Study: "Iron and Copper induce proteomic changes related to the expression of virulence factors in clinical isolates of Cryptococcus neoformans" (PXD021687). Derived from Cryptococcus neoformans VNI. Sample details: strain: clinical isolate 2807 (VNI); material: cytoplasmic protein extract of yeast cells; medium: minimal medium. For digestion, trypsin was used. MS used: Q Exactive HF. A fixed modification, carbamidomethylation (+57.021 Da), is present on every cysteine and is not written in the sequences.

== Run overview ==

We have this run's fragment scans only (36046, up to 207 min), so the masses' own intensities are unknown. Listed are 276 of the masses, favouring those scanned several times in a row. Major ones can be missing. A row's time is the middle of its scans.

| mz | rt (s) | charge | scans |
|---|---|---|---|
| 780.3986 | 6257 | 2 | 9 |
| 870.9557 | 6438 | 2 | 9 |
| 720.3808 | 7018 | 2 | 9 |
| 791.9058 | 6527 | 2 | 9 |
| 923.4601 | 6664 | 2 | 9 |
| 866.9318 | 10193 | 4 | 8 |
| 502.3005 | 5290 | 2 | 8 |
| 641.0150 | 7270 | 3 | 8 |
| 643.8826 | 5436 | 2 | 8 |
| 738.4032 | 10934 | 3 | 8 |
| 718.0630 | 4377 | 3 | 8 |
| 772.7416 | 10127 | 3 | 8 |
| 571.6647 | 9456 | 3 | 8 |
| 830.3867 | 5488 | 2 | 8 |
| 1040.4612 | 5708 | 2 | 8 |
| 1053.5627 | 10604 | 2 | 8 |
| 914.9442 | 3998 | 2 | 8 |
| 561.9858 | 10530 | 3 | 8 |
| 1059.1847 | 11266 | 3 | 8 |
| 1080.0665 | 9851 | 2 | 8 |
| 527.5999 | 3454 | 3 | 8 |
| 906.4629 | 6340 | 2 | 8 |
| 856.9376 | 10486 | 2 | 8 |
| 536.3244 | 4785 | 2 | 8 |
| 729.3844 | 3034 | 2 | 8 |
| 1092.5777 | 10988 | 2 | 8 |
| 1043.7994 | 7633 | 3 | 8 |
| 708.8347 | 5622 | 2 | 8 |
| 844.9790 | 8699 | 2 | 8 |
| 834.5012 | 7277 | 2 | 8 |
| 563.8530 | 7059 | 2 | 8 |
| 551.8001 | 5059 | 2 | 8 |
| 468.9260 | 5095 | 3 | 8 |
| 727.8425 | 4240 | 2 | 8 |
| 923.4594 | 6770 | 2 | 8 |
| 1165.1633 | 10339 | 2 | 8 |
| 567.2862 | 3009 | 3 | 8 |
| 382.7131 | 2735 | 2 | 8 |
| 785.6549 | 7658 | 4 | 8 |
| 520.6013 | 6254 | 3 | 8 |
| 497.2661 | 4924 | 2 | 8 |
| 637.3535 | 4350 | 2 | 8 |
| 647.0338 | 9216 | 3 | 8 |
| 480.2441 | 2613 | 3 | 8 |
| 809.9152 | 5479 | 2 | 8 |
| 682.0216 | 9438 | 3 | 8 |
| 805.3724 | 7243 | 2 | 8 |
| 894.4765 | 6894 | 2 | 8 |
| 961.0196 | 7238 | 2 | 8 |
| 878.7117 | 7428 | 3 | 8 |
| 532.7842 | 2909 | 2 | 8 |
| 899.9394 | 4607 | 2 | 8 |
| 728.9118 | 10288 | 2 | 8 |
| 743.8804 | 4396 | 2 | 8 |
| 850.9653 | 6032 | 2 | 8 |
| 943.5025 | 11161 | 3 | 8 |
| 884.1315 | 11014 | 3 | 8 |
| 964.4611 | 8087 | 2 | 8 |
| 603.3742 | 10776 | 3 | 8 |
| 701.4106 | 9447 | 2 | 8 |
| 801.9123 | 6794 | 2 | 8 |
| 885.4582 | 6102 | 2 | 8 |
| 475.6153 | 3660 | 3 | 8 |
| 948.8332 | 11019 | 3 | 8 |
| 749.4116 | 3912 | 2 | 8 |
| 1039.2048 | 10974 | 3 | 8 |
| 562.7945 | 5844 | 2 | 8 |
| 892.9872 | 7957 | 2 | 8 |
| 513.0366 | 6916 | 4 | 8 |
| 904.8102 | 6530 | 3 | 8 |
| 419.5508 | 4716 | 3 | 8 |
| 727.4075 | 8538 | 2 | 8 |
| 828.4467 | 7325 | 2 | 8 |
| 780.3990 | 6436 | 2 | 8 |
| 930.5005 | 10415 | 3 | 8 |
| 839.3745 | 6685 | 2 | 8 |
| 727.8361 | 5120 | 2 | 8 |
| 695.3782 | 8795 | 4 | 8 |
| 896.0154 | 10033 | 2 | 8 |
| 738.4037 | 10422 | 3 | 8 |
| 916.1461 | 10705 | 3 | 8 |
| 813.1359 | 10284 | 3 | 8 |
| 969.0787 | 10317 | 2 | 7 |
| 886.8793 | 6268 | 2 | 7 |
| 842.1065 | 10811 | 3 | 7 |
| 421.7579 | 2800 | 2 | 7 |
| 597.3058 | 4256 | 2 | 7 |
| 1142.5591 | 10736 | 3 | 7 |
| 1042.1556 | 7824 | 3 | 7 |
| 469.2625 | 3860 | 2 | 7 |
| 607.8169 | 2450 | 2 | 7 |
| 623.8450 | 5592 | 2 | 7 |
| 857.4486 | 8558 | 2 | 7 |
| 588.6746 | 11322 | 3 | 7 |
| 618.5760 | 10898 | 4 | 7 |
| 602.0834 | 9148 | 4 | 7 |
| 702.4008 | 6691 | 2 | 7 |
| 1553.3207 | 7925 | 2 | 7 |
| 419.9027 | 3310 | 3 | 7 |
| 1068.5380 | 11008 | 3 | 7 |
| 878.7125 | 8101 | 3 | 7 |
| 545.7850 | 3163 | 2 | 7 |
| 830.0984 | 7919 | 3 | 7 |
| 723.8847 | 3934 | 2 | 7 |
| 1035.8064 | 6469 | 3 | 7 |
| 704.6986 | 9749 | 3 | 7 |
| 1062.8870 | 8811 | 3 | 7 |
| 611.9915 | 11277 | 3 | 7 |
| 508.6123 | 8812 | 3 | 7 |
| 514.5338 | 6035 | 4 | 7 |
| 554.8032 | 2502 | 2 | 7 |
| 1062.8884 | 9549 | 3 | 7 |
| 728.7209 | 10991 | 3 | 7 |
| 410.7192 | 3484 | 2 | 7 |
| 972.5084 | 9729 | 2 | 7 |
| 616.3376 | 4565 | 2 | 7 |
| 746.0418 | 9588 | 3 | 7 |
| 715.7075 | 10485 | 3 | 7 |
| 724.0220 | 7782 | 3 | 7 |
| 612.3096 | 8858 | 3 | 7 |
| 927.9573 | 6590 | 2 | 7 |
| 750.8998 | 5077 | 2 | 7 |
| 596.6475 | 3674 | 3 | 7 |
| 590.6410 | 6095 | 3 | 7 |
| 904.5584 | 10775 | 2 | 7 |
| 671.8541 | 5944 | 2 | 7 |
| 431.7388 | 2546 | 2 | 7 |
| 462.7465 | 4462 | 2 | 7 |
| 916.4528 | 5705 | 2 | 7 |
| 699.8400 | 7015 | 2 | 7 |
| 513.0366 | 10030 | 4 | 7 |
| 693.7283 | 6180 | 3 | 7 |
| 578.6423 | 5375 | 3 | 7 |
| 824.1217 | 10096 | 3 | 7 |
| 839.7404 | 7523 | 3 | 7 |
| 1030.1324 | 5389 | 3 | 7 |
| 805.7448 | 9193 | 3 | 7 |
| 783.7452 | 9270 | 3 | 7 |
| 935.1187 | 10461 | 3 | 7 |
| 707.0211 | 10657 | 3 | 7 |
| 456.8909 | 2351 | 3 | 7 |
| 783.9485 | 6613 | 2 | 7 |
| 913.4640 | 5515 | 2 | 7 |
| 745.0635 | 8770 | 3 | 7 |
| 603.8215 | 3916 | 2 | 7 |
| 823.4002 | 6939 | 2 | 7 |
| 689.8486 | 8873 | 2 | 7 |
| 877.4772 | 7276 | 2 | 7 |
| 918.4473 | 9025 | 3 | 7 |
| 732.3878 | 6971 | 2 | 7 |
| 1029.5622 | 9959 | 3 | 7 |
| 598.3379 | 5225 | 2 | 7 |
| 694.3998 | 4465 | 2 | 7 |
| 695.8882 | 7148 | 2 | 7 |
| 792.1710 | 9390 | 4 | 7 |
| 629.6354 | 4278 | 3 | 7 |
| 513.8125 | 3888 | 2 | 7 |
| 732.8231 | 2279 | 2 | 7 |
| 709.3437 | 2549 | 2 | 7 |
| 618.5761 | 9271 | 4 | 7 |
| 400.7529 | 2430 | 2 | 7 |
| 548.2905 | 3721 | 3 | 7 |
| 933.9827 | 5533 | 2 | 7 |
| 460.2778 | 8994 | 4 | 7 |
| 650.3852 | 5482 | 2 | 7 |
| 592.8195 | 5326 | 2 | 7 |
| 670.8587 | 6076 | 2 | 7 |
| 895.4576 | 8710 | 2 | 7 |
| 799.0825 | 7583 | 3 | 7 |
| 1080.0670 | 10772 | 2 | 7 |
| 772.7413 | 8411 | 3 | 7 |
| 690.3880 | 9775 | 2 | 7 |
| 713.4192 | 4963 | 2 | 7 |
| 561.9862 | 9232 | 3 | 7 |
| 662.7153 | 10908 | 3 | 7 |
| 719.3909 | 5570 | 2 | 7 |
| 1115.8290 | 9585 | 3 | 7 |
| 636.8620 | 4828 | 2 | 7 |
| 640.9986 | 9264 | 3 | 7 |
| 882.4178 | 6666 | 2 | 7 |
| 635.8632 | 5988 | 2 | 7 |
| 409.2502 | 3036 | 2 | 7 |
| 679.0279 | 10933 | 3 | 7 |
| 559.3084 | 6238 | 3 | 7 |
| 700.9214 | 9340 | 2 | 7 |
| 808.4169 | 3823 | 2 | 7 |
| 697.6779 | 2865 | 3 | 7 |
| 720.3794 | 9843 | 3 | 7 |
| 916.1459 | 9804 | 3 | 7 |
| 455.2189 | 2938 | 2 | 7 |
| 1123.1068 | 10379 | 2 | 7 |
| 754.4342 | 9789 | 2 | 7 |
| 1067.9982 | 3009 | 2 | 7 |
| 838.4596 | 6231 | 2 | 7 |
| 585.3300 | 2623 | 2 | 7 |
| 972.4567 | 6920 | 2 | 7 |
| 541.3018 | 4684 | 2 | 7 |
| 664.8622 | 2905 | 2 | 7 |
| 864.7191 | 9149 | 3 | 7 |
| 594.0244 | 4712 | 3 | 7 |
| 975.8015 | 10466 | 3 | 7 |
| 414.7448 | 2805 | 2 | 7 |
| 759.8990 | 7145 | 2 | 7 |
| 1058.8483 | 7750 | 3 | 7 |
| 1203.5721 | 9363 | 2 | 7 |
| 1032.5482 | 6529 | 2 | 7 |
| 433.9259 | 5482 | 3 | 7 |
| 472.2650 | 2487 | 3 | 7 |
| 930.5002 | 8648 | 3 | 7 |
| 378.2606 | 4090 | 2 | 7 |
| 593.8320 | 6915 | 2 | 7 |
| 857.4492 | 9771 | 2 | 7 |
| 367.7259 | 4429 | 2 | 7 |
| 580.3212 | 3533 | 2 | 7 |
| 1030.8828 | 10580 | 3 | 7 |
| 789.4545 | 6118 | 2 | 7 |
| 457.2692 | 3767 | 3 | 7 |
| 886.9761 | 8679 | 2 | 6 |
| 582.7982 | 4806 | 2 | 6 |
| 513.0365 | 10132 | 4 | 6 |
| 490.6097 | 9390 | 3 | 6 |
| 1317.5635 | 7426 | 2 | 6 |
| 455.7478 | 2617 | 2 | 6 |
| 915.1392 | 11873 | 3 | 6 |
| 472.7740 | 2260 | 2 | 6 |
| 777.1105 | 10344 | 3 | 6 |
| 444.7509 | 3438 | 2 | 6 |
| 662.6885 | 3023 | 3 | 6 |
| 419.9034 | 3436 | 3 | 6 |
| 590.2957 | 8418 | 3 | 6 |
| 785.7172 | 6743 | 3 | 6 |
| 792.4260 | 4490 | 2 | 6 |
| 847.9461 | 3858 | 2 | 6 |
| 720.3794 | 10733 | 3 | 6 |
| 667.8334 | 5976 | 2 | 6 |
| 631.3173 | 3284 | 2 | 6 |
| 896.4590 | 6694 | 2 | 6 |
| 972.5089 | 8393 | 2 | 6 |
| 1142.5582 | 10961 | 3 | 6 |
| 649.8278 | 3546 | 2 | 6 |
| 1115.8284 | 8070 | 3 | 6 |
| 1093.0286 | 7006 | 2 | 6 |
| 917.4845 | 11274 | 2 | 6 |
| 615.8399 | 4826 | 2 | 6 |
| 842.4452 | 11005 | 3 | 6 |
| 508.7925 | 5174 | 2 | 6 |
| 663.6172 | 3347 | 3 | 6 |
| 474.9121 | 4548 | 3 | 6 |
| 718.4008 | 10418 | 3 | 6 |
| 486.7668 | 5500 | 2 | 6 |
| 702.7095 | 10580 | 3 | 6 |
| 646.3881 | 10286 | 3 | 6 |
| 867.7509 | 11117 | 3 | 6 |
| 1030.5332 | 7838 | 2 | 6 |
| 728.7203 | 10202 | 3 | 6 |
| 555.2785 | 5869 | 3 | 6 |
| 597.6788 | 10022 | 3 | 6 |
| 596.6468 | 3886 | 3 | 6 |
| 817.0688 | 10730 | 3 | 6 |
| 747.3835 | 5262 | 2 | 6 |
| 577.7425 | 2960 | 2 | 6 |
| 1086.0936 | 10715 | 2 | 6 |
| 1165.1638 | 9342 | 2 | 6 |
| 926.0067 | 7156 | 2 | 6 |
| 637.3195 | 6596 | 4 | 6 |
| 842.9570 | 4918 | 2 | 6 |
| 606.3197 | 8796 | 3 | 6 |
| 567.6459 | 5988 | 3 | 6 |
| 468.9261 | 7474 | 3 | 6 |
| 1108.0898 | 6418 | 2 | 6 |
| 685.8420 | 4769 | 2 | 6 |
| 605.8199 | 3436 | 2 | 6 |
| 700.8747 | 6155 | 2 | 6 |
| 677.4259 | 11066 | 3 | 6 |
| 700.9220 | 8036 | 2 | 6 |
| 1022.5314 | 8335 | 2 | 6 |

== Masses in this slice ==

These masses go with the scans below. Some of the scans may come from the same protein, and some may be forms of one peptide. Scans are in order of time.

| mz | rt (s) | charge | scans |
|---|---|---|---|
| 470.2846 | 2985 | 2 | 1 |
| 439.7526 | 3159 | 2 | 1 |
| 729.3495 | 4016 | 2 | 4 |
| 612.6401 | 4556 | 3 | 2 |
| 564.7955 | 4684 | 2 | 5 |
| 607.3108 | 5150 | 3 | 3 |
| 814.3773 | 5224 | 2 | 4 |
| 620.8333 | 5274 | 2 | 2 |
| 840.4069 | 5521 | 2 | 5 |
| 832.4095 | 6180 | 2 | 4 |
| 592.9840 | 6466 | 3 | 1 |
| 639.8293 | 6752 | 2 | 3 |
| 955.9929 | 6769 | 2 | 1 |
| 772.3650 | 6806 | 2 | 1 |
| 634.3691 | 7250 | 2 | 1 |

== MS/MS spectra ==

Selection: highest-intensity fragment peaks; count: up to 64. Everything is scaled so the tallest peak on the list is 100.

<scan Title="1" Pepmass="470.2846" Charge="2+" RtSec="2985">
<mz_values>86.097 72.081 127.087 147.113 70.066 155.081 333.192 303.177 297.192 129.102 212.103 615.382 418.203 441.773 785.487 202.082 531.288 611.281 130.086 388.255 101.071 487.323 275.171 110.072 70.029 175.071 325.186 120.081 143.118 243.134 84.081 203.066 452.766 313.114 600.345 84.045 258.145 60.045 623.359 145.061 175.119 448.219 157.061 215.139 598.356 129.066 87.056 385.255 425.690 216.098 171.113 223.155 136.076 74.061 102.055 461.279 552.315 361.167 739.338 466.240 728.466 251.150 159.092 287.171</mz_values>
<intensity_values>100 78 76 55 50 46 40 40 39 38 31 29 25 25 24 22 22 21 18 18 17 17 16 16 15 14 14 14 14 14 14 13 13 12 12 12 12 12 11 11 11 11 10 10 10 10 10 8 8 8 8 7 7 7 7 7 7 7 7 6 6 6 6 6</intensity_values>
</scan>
Fragment annotation: [(147.113, "y1"), (275.171, "y2"), (388.255, "y3"), (487.323, "y4"), (615.382, "y5"), (728.466, "y6"), (785.487, "y7"), (441.773, "y8 2+"), (155.081, "b2"), (212.103, "b3"), (325.186, "b4"), (552.315, "b6"), (129.102, "y1-H2O"), (130.086, "y1-NH3"), (258.145, "y2-NH3"), (598.356, "y5-NH3"), (127.087, "a2"), (297.192, "a4"), (461.279, "prec-H2O 2+"), (143.118, "int. GL-CO"), (171.113, "int. GL"), (70.066, "P immonium"), (72.081, "V immonium"), (84.045, "Q-NH3 immonium"), (84.081, "K-NH3 immonium"), (86.097, "L/I immonium"), (101.071, "Q immonium")]
Ranked matches:
  GPGLQVLQK: confident, 99%

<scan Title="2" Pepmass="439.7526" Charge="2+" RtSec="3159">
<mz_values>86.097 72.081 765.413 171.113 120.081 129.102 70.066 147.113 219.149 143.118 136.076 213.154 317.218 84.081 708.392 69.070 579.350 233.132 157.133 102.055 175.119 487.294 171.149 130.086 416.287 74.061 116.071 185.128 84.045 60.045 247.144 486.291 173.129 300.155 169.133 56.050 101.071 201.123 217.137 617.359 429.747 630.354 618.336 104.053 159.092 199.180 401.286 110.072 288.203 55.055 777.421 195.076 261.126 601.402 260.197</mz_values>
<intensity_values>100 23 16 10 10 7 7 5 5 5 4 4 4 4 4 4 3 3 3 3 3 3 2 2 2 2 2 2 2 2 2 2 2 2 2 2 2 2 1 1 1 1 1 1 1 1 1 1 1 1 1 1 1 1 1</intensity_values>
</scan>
Fragment annotation: [(147.113, "y1"), (260.197, "y2"), (317.218, "y3"), (416.287, "y4"), (579.350, "y5"), (708.392, "y6"), (765.413, "y7"), (171.113, "b2"), (300.155, "b3"), (129.102, "y1-H2O"), (130.086, "y1-NH3"), (143.118, "a2"), (72.081, "V immonium"), (84.045, "E-H2O immonium"), (84.081, "K-NH3 immonium"), (86.097, "L/I immonium"), (102.055, "E immonium"), (136.076, "Y immonium")]
Ranked matches:
  IGEYVGLK: confident, 99%

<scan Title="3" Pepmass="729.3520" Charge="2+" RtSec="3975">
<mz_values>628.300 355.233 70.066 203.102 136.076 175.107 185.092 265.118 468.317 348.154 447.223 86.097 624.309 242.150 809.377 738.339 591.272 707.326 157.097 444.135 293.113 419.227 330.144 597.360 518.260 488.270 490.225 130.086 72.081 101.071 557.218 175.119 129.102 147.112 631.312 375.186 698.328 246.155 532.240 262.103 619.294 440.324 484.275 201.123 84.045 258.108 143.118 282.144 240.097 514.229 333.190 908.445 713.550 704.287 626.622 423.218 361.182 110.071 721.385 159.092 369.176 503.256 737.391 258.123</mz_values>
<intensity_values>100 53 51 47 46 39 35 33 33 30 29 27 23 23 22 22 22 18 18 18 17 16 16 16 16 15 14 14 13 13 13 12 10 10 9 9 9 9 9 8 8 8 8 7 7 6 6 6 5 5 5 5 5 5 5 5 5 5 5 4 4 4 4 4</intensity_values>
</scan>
Fragment annotation: [(175.119, "y1"), (361.182, "y3"), (490.225, "y4"), (591.272, "y5"), (738.339, "y6"), (809.377, "y7"), (908.445, "y8"), (628.300, "y11 2+"), (203.102, "b2"), (619.294, "y11-H2O 2+"), (185.092, "b2-H2O"), (282.144, "b3-H2O"), (369.176, "b4-H2O"), (532.240, "b5-H2O"), (631.312, "b6-H2O"), (175.107, "a2"), (330.144, "int. PSY-H2O"), (348.154, "int. PSY"), (419.227, "int. VAFT"), (447.223, "int. PSYV"), (518.260, "int. PSYVA"), (70.066, "P immonium"), (72.081, "V immonium"), (84.045, "E-H2O immonium"), (136.076, "Y immonium")]
Ranked matches:
  TTPSYVAFTEGER: confident, 99%

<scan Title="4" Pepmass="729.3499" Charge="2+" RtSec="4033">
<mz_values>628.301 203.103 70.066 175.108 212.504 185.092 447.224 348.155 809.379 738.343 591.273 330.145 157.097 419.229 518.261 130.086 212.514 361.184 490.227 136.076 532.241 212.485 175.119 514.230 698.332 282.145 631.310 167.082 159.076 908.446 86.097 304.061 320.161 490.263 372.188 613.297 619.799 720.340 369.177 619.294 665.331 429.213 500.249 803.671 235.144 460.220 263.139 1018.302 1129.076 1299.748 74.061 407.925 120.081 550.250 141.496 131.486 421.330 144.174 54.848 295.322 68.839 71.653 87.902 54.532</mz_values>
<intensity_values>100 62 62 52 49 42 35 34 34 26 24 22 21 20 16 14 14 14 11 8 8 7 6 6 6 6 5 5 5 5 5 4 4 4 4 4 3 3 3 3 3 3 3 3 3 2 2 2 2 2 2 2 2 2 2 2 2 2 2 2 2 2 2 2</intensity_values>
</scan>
The same precursor as scan 3. The peaks in common include that scan's y1, y3, y4, y5, y6, y7, y8 and y11 2+.
Fragment annotation: [(175.119, "y1"), (361.184, "y3"), (490.227, "y4"), (591.273, "y5"), (738.343, "y6"), (809.379, "y7"), (908.446, "y8"), (628.301, "y11 2+"), (203.103, "b2"), (550.250, "b5"), (619.294, "y11-H2O 2+"), (185.092, "b2-H2O"), (282.145, "b3-H2O"), (369.177, "b4-H2O"), (532.241, "b5-H2O"), (631.310, "b6-H2O"), (74.061, "a1"), (175.108, "a2"), (720.340, "prec-H2O 2+"), (235.144, "int. YV-CO"), (263.139, "int. YV"), (320.161, "int. AFT"), (330.145, "int. PSY-H2O"), (348.155, "int. PSY"), (419.229, "int. VAFT"), (447.224, "int. PSYV"), (518.261, "int. PSYVA"), (665.331, "int. PSYVAF"), (70.066, "P immonium"), (120.081, "F immonium"), (136.076, "Y immonium"), (619.799, "y11-H2O 2+ 13C")]
Ranked matches:
  TTPSYVAFTEGER: confident, 99%

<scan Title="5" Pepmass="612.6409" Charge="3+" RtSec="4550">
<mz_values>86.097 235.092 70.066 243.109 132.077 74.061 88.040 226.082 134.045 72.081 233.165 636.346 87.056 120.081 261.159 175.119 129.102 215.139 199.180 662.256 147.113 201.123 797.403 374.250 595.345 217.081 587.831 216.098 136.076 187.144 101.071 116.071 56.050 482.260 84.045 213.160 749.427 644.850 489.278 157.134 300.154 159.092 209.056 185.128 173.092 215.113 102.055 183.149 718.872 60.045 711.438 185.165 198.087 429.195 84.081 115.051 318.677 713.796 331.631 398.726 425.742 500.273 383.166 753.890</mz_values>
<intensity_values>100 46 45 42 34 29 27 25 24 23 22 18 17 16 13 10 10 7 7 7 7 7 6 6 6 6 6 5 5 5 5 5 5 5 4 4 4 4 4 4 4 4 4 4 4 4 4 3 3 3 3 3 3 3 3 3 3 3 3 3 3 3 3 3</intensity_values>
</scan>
Fragment annotation: [(175.119, "y1"), (374.250, "y3"), (489.278, "y4"), (636.346, "y5"), (318.677, "y5 2+"), (749.427, "y6"), (425.742, "y7 2+"), (587.831, "y10 2+"), (644.850, "y11 2+"), (753.890, "y13 2+"), (797.403, "y14 2+"), (243.109, "b2"), (662.256, "b6"), (226.082, "b2-NH3"), (383.166, "b4-H2O"), (87.056, "a1"), (215.113, "a2"), (187.144, "int. TI-CO"), (198.087, "int. QS-H2O"), (215.139, "int. TI"), (216.098, "int. QS"), (233.165, "int. IF-CO"), (261.159, "int. IF"), (60.045, "S immonium"), (70.066, "P immonium"), (74.061, "T immonium"), (84.045, "Q-NH3 immonium"), (84.081, "K-NH3 immonium"), (86.097, "L/I immonium"), (88.040, "D immonium"), (101.071, "Q immonium"), (120.081, "F immonium")]
Ranked matches:
  NQSAM[Oxidation]NPLNTIFDAKR: confident, 99%

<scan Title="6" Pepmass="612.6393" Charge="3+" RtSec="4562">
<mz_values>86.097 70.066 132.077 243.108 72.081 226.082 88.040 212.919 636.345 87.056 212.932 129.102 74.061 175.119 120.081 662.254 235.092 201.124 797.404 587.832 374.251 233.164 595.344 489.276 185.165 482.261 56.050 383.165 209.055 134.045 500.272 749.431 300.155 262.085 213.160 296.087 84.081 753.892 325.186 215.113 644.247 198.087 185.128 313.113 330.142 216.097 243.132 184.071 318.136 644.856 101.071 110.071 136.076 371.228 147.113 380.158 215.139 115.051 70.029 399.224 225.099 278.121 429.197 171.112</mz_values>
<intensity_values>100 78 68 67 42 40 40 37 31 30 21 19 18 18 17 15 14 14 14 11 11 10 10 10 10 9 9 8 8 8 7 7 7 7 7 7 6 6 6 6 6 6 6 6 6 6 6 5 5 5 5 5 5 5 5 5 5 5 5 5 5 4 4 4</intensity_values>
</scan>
The same precursor as scan 5 and at about the same time. Shared peaks include that scan's y3, y4, y5, y6, y10 2+, y11 2+, y13 2+ and y14 2+.
Fragment annotation: [(175.119, "y1"), (374.251, "y3"), (489.276, "y4"), (636.345, "y5"), (749.431, "y6"), (587.832, "y10 2+"), (644.856, "y11 2+"), (753.892, "y13 2+"), (797.404, "y14 2+"), (243.108, "b2"), (330.142, "b3"), (662.254, "b6"), (225.099, "b2-H2O"), (226.082, "b2-NH3"), (313.113, "b3-NH3"), (383.165, "b4-H2O"), (644.247, "b6-H2O"), (87.056, "a1"), (215.113, "a2"), (198.087, "int. QS-H2O"), (215.139, "int. TI"), (216.097, "int. QS"), (262.085, "int. M[Oxidation]N"), (325.186, "int. NPL"), (70.066, "P immonium"), (74.061, "T immonium"), (84.081, "K-NH3 immonium"), (86.097, "L/I immonium"), (88.040, "D immonium"), (101.071, "Q immonium"), (120.081, "F immonium")]
Ranked matches:
  NQSAM[Oxidation]NPLNTIFDAKR: confident, 99%

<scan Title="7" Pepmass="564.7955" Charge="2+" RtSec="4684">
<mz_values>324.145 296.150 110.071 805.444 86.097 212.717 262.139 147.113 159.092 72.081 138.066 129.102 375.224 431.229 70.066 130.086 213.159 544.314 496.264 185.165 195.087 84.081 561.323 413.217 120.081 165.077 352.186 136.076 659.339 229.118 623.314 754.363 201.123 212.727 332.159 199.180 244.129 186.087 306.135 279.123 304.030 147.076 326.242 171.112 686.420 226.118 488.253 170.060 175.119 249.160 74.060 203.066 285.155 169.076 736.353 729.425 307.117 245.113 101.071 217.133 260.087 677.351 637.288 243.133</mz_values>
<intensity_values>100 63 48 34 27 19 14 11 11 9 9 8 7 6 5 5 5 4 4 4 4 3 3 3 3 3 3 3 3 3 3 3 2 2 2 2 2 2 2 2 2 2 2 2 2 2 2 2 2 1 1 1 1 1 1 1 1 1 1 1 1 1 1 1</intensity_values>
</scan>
Fragment annotation: [(147.113, "y1"), (262.139, "y2"), (375.224, "y3"), (561.323, "y5"), (805.444, "y7"), (496.264, "y8 2+"), (324.145, "b2"), (754.363, "b6"), (129.102, "y1-H2O"), (130.086, "y1-NH3"), (244.129, "y2-H2O"), (245.113, "y2-NH3"), (306.135, "b2-H2O"), (637.288, "b5-H2O"), (736.353, "b6-H2O"), (296.150, "a2"), (185.165, "int. VI-CO"), (201.123, "int. ID-CO"), (213.159, "int. VI"), (229.118, "int. ID"), (332.159, "int. PFS"), (431.229, "int. PFSV"), (544.314, "int. PFSVI"), (659.339, "int. PFSVID"), (70.066, "P immonium"), (72.081, "V immonium"), (84.081, "K-NH3 immonium"), (86.097, "L/I immonium"), (110.071, "H immonium"), (120.081, "F immonium"), (159.092, "W immonium")]
Ranked matches:
  HWPFSVIDK: confident, 99%

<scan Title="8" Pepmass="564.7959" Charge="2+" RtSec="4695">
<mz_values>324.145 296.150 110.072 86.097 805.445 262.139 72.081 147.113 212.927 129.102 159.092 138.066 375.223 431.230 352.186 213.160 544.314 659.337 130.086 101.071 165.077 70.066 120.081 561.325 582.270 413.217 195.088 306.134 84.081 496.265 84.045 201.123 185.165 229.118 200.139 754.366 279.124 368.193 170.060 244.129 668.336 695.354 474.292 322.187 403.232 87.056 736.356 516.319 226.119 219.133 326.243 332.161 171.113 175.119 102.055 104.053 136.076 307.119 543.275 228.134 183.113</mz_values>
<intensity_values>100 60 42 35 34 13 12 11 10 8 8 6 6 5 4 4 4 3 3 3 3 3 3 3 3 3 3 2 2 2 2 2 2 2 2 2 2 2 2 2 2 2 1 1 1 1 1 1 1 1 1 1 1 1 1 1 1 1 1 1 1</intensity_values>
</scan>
Same precursor as scan 7 and at about the same time. Recurring here: scan 7's b2, b6, y1, y2, y3, y5, y7 and y8 2+.
Fragment annotation: [(147.113, "y1"), (262.139, "y2"), (375.223, "y3"), (474.292, "y4"), (561.325, "y5"), (805.445, "y7"), (496.265, "y8 2+"), (324.145, "b2"), (754.366, "b6"), (129.102, "y1-H2O"), (130.086, "y1-NH3"), (244.129, "y2-H2O"), (306.134, "b2-H2O"), (736.356, "b6-H2O"), (296.150, "a2"), (185.165, "int. VI-CO"), (201.123, "int. ID-CO"), (213.160, "int. VI"), (229.118, "int. ID"), (332.161, "int. PFS"), (431.230, "int. PFSV"), (544.314, "int. PFSVI"), (659.337, "int. PFSVID"), (70.066, "P immonium"), (72.081, "V immonium"), (84.081, "K-NH3 immonium"), (86.097, "L/I immonium"), (110.072, "H immonium"), (120.081, "F immonium"), (159.092, "W immonium")]
Ranked matches:
  HWPFSVIDK: confident, 99%

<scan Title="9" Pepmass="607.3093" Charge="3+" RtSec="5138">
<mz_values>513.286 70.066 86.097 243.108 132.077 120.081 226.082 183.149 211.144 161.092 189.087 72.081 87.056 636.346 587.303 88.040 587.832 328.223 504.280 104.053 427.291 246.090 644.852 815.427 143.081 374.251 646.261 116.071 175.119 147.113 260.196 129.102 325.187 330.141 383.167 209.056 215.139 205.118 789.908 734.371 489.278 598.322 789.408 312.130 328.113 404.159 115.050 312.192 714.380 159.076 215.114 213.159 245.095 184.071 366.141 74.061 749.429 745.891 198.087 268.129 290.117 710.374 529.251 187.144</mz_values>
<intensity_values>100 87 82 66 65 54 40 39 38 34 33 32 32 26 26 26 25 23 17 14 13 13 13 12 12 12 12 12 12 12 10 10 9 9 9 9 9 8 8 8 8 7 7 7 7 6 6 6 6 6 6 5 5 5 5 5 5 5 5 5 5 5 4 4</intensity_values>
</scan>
Compared with scan 6, the neutral mass is about 15.99 Da lighter. Shared peaks include that scan's b3, y1, y3, y4, y5, y6, y10 2+ and y11 2+. Shifted by that mass, divided by the ion's charge: that scan's b6 to 646.261, y13 2+ to 745.891, y14 2+ to 789.408.
Fragment annotation: [(175.119, "y1"), (374.251, "y3"), (489.278, "y4"), (636.346, "y5"), (749.429, "y6"), (587.832, "y10 2+"), (644.852, "y11 2+"), (710.374, "y12 2+"), (745.891, "y13 2+"), (789.408, "y14 2+"), (243.108, "b2"), (330.141, "b3"), (646.261, "b6"), (226.082, "b2-NH3"), (312.130, "b3-H2O"), (383.167, "b4-H2O"), (87.056, "a1"), (215.114, "a2"), (159.076, "int. SA"), (183.149, "int. PL-CO"), (187.144, "int. TI-CO"), (211.144, "int. PL"), (215.139, "int. TI"), (246.090, "int. MN"), (290.117, "int. SAM"), (325.187, "int. NPL"), (404.159, "int. SAMN"), (70.066, "P immonium"), (74.061, "T immonium"), (86.097, "L/I immonium"), (88.040, "D immonium"), (104.053, "M immonium"), (120.081, "F immonium"), (789.908, "y14 2+ 13C")]
Ranked matches:
  NQSAMNPLNTIFDAKR: confident, 99%

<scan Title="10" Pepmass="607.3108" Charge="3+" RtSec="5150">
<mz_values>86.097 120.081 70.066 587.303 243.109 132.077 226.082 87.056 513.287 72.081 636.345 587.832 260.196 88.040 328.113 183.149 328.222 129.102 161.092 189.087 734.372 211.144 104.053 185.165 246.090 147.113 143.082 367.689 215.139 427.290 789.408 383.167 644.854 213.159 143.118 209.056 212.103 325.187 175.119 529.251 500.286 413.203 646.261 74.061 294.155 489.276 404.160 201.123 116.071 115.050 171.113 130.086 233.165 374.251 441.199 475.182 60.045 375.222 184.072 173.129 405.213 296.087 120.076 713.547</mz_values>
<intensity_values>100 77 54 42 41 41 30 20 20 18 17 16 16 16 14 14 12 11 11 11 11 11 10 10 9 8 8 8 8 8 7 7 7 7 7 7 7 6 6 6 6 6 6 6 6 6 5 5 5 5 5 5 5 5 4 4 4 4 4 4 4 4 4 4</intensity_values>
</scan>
The same precursor as scan 9 and at about the same time. Recurring here: that scan's b6, y1, y3, y4, y5, y10 2+, y11 2+ and y14 2+.
Fragment annotation: [(175.119, "y1"), (374.251, "y3"), (489.276, "y4"), (636.345, "y5"), (375.222, "y6 2+"), (587.832, "y10 2+"), (644.854, "y11 2+"), (789.408, "y14 2+"), (243.109, "b2"), (646.261, "b6"), (226.082, "b2-NH3"), (383.167, "b4-H2O"), (87.056, "a1"), (183.149, "int. PL-CO"), (211.144, "int. PL"), (212.103, "int. NP"), (215.139, "int. TI"), (246.090, "int. MN"), (325.187, "int. NPL"), (404.160, "int. SAMN"), (60.045, "S immonium"), (70.066, "P immonium"), (74.061, "T immonium"), (86.097, "L/I immonium"), (88.040, "D immonium"), (104.053, "M immonium"), (120.081, "F immonium")]
Ranked matches:
  NQSAMNPLNTIFDAKR: confident, 99%

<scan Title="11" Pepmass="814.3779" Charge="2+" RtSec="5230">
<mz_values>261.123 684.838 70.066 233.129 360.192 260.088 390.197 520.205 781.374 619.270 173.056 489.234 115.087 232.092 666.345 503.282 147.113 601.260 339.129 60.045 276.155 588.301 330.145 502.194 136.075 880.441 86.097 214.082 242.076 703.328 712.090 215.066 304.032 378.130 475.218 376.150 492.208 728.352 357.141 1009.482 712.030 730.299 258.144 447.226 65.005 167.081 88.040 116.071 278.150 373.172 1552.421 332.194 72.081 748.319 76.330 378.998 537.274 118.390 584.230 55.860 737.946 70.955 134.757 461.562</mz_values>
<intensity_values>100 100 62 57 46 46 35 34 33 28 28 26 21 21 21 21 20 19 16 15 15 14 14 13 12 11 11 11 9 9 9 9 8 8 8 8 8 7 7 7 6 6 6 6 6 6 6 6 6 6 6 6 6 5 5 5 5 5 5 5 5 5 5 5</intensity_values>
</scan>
Fragment annotation: [(147.113, "y1"), (276.155, "y2"), (390.197, "y3"), (503.282, "y4"), (666.345, "y5"), (781.374, "y6"), (880.441, "y7"), (1009.482, "y8"), (684.838, "y11 2+"), (728.352, "y12 2+"), (173.056, "b2"), (260.088, "b3"), (357.141, "b4"), (520.205, "b5"), (619.270, "b6"), (748.319, "b7"), (258.144, "y2-H2O"), (373.172, "y3-NH3"), (242.076, "b3-H2O"), (339.129, "b4-H2O"), (502.194, "b5-H2O"), (601.260, "b6-H2O"), (730.299, "b7-H2O"), (88.040, "a1"), (232.092, "a3"), (492.208, "a5"), (233.129, "int. PY-CO"), (261.123, "int. PY"), (360.192, "int. PYV"), (447.226, "int. SPYV"), (489.234, "int. PYVE"), (588.301, "int. PYVEV"), (703.328, "int. PYVEVD"), (60.045, "S immonium"), (70.066, "P immonium"), (72.081, "V immonium"), (86.097, "L/I immonium"), (136.075, "Y immonium")]
Ranked matches:
  DGSPYVEVDYLNEK: confident, 99%

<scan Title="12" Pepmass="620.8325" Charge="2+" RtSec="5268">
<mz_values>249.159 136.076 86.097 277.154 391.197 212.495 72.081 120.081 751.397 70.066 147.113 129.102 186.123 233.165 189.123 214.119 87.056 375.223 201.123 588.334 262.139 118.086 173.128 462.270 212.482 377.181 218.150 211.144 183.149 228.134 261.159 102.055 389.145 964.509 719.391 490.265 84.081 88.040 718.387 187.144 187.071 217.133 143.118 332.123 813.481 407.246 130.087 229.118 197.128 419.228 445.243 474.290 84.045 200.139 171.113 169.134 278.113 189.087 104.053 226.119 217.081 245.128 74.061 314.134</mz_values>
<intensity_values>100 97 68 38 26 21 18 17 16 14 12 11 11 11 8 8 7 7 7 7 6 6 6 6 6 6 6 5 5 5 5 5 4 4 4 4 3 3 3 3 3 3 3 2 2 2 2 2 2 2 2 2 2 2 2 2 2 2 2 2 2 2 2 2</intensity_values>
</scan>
Fragment annotation: [(147.113, "y1"), (262.139, "y2"), (375.223, "y3"), (474.290, "y4"), (588.334, "y5"), (751.397, "y6"), (964.509, "y8"), (277.154, "b2"), (391.197, "b3"), (490.265, "b4"), (129.102, "y1-H2O"), (130.087, "y1-NH3"), (249.159, "a2"), (462.270, "a4"), (186.123, "int. NV-CO"), (200.139, "int. LN-CO"), (201.123, "int. LD-CO"), (214.119, "int. NV"), (228.134, "int. LN"), (229.118, "int. LD"), (278.113, "int. YN"), (377.181, "int. NVY"), (72.081, "V immonium"), (84.081, "K-NH3 immonium"), (86.097, "L/I immonium"), (87.056, "N immonium"), (88.040, "D immonium"), (136.076, "Y immonium")]
Ranked matches:
  YLNVYNVLDK: confident, 99%

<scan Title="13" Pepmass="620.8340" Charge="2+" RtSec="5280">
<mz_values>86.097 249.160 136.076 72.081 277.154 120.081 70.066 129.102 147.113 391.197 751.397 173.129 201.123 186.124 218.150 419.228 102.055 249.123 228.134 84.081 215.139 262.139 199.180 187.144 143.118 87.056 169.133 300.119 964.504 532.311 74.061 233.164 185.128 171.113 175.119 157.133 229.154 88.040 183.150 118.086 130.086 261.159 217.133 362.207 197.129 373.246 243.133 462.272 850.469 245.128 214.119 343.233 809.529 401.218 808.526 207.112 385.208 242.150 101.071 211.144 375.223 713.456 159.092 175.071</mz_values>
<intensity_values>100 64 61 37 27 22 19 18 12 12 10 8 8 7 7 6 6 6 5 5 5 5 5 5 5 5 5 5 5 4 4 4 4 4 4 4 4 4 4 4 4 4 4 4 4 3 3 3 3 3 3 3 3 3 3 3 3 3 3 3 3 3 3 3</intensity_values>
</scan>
The same precursor as scan 12 and at about the same time. Shared peaks include that scan's b2, b3, y1, y2, y3, y6 and y8.
Fragment annotation: [(147.113, "y1"), (262.139, "y2"), (375.223, "y3"), (751.397, "y6"), (850.469, "y7"), (964.504, "y8"), (277.154, "b2"), (391.197, "b3"), (129.102, "y1-H2O"), (130.086, "y1-NH3"), (249.160, "a2"), (186.124, "int. NV-CO"), (214.119, "int. NV"), (228.134, "int. LN"), (72.081, "V immonium"), (84.081, "K-NH3 immonium"), (86.097, "L/I immonium"), (87.056, "N immonium"), (88.040, "D immonium"), (136.076, "Y immonium")]
Ranked matches:
  YLNVYNVLDK: confident, 99%

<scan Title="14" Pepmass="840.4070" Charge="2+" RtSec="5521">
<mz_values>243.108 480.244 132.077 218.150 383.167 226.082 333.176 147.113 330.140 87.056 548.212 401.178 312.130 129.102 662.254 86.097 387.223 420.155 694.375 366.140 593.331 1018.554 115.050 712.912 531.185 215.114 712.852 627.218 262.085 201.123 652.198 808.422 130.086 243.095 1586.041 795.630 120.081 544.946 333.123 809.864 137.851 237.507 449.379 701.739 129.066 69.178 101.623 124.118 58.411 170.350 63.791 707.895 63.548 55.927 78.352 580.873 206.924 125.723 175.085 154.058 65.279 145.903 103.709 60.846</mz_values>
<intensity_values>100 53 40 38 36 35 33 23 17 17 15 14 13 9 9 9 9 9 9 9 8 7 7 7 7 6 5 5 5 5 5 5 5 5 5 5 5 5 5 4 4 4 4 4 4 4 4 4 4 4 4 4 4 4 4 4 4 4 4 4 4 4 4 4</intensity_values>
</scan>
Against scan 6, the neutral mass is about 156.10 Da lighter. Recurring here: that scan's b2, b3 and b6. Moved by the same mass: that scan's y3 to 218.150 (y2 here), y4 to 333.176 (y3 here), y5 to 480.244 (y4 here), y6 to 593.331 (y5 here).
Fragment annotation: [(147.113, "y1"), (218.150, "y2"), (333.176, "y3"), (480.244, "y4"), (593.331, "y5"), (694.375, "y6"), (808.422, "y7"), (1018.554, "y9"), (243.108, "b2"), (330.140, "b3"), (401.178, "b4"), (548.212, "b5"), (662.254, "b6"), (129.102, "y1-H2O"), (130.086, "y1-NH3"), (201.123, "y2-NH3"), (226.082, "b2-NH3"), (312.130, "b3-H2O"), (383.167, "b4-H2O"), (531.185, "b5-NH3"), (87.056, "a1"), (215.114, "a2"), (262.085, "int. M[Oxidation]N"), (333.123, "int. AM[Oxidation]N"), (420.155, "int. SAM[Oxidation]N"), (86.097, "L/I immonium"), (120.081, "F immonium")]
Ranked matches:
  NQSAM[Oxidation]NPLNTIFDAK: confident, 99%

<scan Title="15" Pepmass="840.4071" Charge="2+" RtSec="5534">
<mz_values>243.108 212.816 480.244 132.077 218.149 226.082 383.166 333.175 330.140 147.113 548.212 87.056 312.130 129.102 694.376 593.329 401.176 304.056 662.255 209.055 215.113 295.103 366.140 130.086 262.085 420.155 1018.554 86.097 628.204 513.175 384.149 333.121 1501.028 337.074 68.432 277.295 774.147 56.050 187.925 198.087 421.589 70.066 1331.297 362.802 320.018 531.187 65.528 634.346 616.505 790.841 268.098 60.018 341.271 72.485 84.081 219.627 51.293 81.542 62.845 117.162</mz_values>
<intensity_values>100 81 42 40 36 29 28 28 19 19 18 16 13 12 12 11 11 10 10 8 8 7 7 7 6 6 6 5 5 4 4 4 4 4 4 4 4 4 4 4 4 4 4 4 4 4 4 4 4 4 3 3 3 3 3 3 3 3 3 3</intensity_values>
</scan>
The same precursor as scan 14 and at about the same time. Recurring here: scan 14's b6, y1, y2, y3, y4, y5, y6 and y9.
Fragment annotation: [(147.113, "y1"), (218.149, "y2"), (333.175, "y3"), (480.244, "y4"), (593.329, "y5"), (694.376, "y6"), (1018.554, "y9"), (243.108, "b2"), (330.140, "b3"), (401.176, "b4"), (548.212, "b5"), (662.255, "b6"), (129.102, "y1-H2O"), (130.086, "y1-NH3"), (226.082, "b2-NH3"), (312.130, "b3-H2O"), (383.166, "b4-H2O"), (384.149, "b4-NH3"), (531.187, "b5-NH3"), (87.056, "a1"), (215.113, "a2"), (262.085, "int. M[Oxidation]N"), (333.121, "int. AM[Oxidation]N"), (420.155, "int. SAM[Oxidation]N"), (70.066, "P immonium"), (84.081, "K-NH3 immonium"), (86.097, "L/I immonium")]
Ranked matches:
  NQSAM[Oxidation]NPLNTIFDAK: confident, 99%

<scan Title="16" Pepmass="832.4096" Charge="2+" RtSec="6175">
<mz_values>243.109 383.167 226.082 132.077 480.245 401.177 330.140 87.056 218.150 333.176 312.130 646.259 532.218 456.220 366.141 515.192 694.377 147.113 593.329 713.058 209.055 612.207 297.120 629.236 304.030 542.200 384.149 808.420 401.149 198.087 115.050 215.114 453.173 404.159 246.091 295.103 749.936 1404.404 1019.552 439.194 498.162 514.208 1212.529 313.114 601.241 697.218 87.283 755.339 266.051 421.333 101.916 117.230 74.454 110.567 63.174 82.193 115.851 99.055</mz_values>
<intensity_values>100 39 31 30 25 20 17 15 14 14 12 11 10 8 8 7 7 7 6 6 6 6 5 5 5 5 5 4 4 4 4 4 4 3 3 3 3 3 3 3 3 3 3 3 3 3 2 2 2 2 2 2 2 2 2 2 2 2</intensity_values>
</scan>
Compared with scan 14, this peptide measures about 15.99 Da lighter. Shared peaks include scan 14's b4, y1, y2, y3, y4, y5, y6 and y7. Shifted by that mass: scan 14's b5 to 532.218, b6 to 646.259.
Fragment annotation: [(147.113, "y1"), (218.150, "y2"), (333.176, "y3"), (480.245, "y4"), (593.329, "y5"), (694.377, "y6"), (808.420, "y7"), (243.109, "b2"), (330.140, "b3"), (401.177, "b4"), (532.218, "b5"), (646.259, "b6"), (226.082, "b2-NH3"), (312.130, "b3-H2O"), (313.114, "b3-NH3"), (383.167, "b4-H2O"), (384.149, "b4-NH3"), (514.208, "b5-H2O"), (515.192, "b5-NH3"), (629.236, "b6-NH3"), (87.056, "a1"), (215.114, "a2"), (246.091, "int. MN"), (404.159, "int. SAMN")]
Ranked matches:
  NQSAMNPLNTIFDAK: confident, 99%

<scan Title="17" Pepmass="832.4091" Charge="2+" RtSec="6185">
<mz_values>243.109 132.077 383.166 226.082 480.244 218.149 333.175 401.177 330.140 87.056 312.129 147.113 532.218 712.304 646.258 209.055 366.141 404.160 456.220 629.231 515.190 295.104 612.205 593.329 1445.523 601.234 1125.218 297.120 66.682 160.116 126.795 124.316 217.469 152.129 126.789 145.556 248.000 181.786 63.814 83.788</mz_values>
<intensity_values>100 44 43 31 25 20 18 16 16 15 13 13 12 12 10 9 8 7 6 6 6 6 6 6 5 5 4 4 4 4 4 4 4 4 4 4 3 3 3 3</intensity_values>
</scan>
Same precursor as scan 16 and at about the same time. Recurring here: that scan's b4, b5, b6, y1, y2, y3, y4 and y5.
Fragment annotation: [(147.113, "y1"), (218.149, "y2"), (333.175, "y3"), (480.244, "y4"), (593.329, "y5"), (243.109, "b2"), (330.140, "b3"), (401.177, "b4"), (532.218, "b5"), (646.258, "b6"), (226.082, "b2-NH3"), (312.129, "b3-H2O"), (383.166, "b4-H2O"), (515.190, "b5-NH3"), (629.231, "b6-NH3"), (87.056, "a1"), (404.160, "int. SAMN")]
Ranked matches:
  NQSAMNPLNTIFDAK: confident, 99%

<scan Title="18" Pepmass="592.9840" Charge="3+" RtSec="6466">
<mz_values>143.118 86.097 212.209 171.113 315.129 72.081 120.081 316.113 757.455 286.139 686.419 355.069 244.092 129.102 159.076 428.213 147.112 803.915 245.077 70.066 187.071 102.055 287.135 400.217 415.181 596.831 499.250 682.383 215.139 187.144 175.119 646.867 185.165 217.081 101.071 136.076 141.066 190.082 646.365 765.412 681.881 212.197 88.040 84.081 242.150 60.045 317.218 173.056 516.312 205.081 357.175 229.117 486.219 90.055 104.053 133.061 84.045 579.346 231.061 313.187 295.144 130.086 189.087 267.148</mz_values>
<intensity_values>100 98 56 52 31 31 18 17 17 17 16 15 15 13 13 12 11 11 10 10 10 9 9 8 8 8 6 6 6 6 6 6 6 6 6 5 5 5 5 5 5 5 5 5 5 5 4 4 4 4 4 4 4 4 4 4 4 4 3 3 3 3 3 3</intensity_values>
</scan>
Relative to scan 2, this peptide measures about 898.44 Da heavier. Shared peaks include scan 2's y1, y3, y5 and y7.
Fragment annotation: [(147.112, "y1"), (317.218, "y3"), (579.346, "y5"), (765.412, "y7"), (596.831, "y11 2+"), (646.365, "y12 2+"), (681.881, "y13 2+"), (803.915, "y15 2+"), (171.113, "b2"), (286.139, "b3"), (415.181, "b4"), (486.219, "b5"), (129.102, "y1-H2O"), (130.086, "y1-NH3"), (143.118, "a2"), (159.076, "int. AD-CO"), (187.071, "int. AD"), (217.081, "int. DE-CO"), (229.117, "int. LD"), (242.150, "int. AVA"), (245.077, "int. DE"), (316.113, "int. DEA"), (357.175, "int. AVAD"), (72.081, "V immonium"), (84.045, "E-H2O immonium"), (84.081, "K-NH3 immonium"), (86.097, "L/I immonium"), (88.040, "D immonium"), (102.055, "E immonium"), (136.076, "Y immonium"), (646.867, "y12 2+ 13C"), (682.383, "y13 2+ 13C")]
Ranked matches:
  GLDEAVADKIGEYVGLK: confident, 99%

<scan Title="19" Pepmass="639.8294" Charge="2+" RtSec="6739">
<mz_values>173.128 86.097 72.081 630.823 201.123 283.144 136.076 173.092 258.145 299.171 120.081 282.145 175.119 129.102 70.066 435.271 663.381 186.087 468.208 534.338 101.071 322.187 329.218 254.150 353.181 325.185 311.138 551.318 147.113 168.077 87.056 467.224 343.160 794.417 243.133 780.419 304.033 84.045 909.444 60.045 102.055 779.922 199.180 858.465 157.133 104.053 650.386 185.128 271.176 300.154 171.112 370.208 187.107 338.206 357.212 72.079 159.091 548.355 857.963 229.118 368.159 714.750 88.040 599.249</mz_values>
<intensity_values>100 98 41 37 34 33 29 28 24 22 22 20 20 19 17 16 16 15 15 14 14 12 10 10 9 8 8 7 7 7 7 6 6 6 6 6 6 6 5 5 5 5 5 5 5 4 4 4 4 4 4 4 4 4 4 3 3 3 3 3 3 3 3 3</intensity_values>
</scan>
Fragment annotation: [(175.119, "y1"), (322.187, "y2"), (435.271, "y3"), (534.338, "y4"), (663.381, "y5"), (794.417, "y6"), (909.444, "y7"), (186.087, "b2"), (299.171, "b3"), (370.208, "b4"), (168.077, "b2-H2O"), (282.145, "b3-NH3"), (353.181, "b4-NH3"), (467.224, "b5-H2O"), (468.208, "b5-NH3"), (599.249, "b6-NH3"), (101.071, "a1"), (271.176, "a3"), (630.823, "prec-H2O 2+"), (157.133, "int. LA-CO"), (171.112, "int. GL"), (185.128, "int. LA"), (201.123, "int. EV-CO"), (229.118, "int. EV"), (300.154, "int. LAD"), (72.081, "V immonium"), (84.045, "E-H2O immonium"), (86.097, "L/I immonium"), (88.040, "D immonium"), (102.055, "E immonium"), (104.053, "M immonium"), (120.081, "F immonium")]
Ranked matches:
  QGLADMEVLFR: confident, 99%

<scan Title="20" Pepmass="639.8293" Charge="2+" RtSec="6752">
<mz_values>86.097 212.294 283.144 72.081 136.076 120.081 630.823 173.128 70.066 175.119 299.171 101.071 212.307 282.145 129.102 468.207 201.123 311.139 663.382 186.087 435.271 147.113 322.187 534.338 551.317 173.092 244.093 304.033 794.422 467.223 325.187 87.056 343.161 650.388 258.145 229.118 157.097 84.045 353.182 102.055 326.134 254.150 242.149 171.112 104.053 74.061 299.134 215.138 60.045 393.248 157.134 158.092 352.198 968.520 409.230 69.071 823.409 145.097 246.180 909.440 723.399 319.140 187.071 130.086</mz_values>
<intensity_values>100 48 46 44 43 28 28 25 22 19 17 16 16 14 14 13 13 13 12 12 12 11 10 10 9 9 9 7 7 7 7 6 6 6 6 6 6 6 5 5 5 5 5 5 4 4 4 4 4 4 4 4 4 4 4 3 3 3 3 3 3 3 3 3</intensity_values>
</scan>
Same precursor as scan 19 and at about the same time. The peaks in common include that scan's b2, b3, y1, y2, y3, y4, y5 and y6.
Fragment annotation: [(175.119, "y1"), (322.187, "y2"), (435.271, "y3"), (534.338, "y4"), (663.382, "y5"), (794.422, "y6"), (186.087, "b2"), (299.171, "b3"), (282.145, "b3-NH3"), (352.198, "b4-H2O"), (353.182, "b4-NH3"), (467.223, "b5-H2O"), (468.207, "b5-NH3"), (101.071, "a1"), (158.092, "a2"), (630.823, "prec-H2O 2+"), (171.112, "int. GL"), (187.071, "int. AD"), (201.123, "int. EV-CO"), (229.118, "int. EV"), (242.149, "int. GLA"), (72.081, "V immonium"), (84.045, "E-H2O immonium"), (86.097, "L/I immonium"), (102.055, "E immonium"), (104.053, "M immonium"), (120.081, "F immonium")]
Ranked matches:
  QGLADMEVLFR: confident, 99%

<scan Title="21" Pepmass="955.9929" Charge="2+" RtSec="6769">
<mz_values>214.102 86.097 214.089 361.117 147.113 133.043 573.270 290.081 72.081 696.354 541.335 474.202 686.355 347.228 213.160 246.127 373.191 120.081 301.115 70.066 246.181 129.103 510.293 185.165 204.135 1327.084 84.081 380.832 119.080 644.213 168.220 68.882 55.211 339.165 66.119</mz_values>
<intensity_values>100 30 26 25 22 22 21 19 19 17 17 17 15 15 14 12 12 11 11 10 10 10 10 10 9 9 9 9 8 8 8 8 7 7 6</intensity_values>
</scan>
Fragment annotation: [(147.113, "y1"), (246.181, "y2"), (347.228, "y3"), (510.293, "y4"), (696.354, "y6"), (213.160, "b2"), (373.191, "b3"), (573.270, "b5"), (686.355, "b6"), (129.103, "y1-H2O"), (185.165, "a2"), (361.117, "int. CEA"), (474.202, "int. LCEA"), (72.081, "V immonium"), (84.081, "K-NH3 immonium"), (86.097, "L/I immonium"), (133.043, "C(cam) immonium")]
Ranked matches:
  VLCEALTSLDIGEYTVK: confident, 99%

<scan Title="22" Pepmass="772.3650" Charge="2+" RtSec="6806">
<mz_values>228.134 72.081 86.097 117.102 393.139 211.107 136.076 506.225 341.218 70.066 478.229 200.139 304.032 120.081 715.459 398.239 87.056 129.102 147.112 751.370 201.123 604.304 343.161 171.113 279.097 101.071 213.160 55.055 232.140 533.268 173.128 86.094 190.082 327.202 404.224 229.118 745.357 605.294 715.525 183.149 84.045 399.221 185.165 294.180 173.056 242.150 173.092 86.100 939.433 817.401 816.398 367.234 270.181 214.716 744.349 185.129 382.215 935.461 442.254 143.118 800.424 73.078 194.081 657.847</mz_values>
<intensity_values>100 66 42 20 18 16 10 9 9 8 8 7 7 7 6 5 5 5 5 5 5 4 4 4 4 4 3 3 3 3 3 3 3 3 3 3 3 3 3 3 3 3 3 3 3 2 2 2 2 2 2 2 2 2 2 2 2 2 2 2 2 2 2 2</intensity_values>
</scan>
Fragment annotation: [(232.140, "y2"), (404.224, "y4"), (533.268, "y5"), (604.304, "y6"), (751.370, "y7"), (939.433, "y9"), (279.097, "b2"), (393.139, "b3"), (506.225, "b4"), (605.294, "b5"), (478.229, "a4"), (270.181, "int. LVG"), (327.202, "int. NLV"), (343.161, "int. DNL"), (72.081, "V immonium"), (84.045, "E-H2O immonium"), (86.097, "L/I immonium"), (87.056, "N immonium"), (120.081, "F immonium"), (136.076, "Y immonium")]
Ranked matches:
  YDNLVGMFAEATGR: confident, 99%

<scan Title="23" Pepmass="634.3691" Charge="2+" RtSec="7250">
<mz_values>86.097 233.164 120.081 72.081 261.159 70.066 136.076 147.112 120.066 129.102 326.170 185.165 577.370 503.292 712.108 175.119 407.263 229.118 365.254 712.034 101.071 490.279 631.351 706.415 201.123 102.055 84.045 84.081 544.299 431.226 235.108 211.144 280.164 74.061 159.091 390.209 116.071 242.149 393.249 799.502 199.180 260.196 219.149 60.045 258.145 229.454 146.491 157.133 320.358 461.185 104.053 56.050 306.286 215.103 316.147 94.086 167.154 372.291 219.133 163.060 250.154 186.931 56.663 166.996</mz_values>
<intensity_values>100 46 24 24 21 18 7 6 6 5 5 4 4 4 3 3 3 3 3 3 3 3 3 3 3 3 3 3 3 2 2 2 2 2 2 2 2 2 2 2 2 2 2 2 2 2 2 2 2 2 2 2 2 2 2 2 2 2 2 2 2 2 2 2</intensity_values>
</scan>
Fragment annotation: [(147.112, "y1"), (260.196, "y2"), (407.263, "y3"), (577.370, "y5"), (706.415, "y6"), (261.159, "b2"), (129.102, "y1-H2O"), (431.226, "b4-H2O"), (233.164, "a2"), (235.108, "int. FS"), (60.045, "S immonium"), (74.061, "T immonium"), (84.045, "E-H2O immonium"), (84.081, "K-NH3 immonium"), (86.097, "L/I immonium"), (102.055, "E immonium"), (120.081, "F immonium")]
Ranked matches:
  IFSTLEGIFLK: confident, 99%

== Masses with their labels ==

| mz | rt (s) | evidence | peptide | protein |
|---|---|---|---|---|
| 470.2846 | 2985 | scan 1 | GPGLQVLQK | histidine--tRNA ligase (J9VYL9) |
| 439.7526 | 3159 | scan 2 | IGEYVGLK | histidine--tRNA ligase (J9VYL9) |
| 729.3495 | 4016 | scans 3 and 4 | TTPSYVAFTEGER | non-chaperonin molecular chaperone ATPase (J9VEL7) |
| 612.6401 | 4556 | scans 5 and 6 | NQSAM[Oxidation]NPLNTIFDAKR | non-chaperonin molecular chaperone ATPase (J9VEL7) |
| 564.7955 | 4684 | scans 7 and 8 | HWPFSVIDK | non-chaperonin molecular chaperone ATPase (J9VEL7) |
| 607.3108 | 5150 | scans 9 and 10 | NQSAMNPLNTIFDAKR | non-chaperonin molecular chaperone ATPase (J9VEL7) |
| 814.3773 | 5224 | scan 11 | DGSPYVEVDYLNEK | non-chaperonin molecular chaperone ATPase (J9VEL7) |
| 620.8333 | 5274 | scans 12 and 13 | YLNVYNVLDK | histidine--tRNA ligase (J9VYL9) |
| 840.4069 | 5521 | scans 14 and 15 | NQSAM[Oxidation]NPLNTIFDAK | non-chaperonin molecular chaperone ATPase (J9VEL7) |
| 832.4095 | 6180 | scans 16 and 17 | NQSAMNPLNTIFDAK | non-chaperonin molecular chaperone ATPase (J9VEL7) |
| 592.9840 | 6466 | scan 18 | GLDEAVADKIGEYVGLK | histidine--tRNA ligase (J9VYL9) |
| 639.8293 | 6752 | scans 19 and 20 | QGLADMEVLFR | histidine--tRNA ligase (J9VYL9) |
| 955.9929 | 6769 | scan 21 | VLCEALTSLDIGEYTVK | histidine--tRNA ligase (J9VYL9) |
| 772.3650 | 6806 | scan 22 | YDNLVGMFAEATGR | histidine--tRNA ligase (J9VYL9) |
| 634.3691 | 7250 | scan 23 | IFSTLEGIFLK | histidine--tRNA ligase (J9VYL9) |

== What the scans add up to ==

- Scans 1, 2, 12, 13, 18, 19, 20, 21, 22 and 23: 8 peptides of histidine--tRNA ligase (CNAG_01544, J9VYL9). These scans cover residues 113-123, 231-247, 295-320, 335-355 and 437-450 of its 589 residues.
- Scans 3, 4, 5, 6, 7, 8, 9, 10, 11, 14, 15, 16 and 17: 5 peptides of non-chaperonin molecular chaperone ATPase (CNAG_00334, J9VEL7). These scans cover residues 41-53, 61-76 and 93-115 of its 614 residues.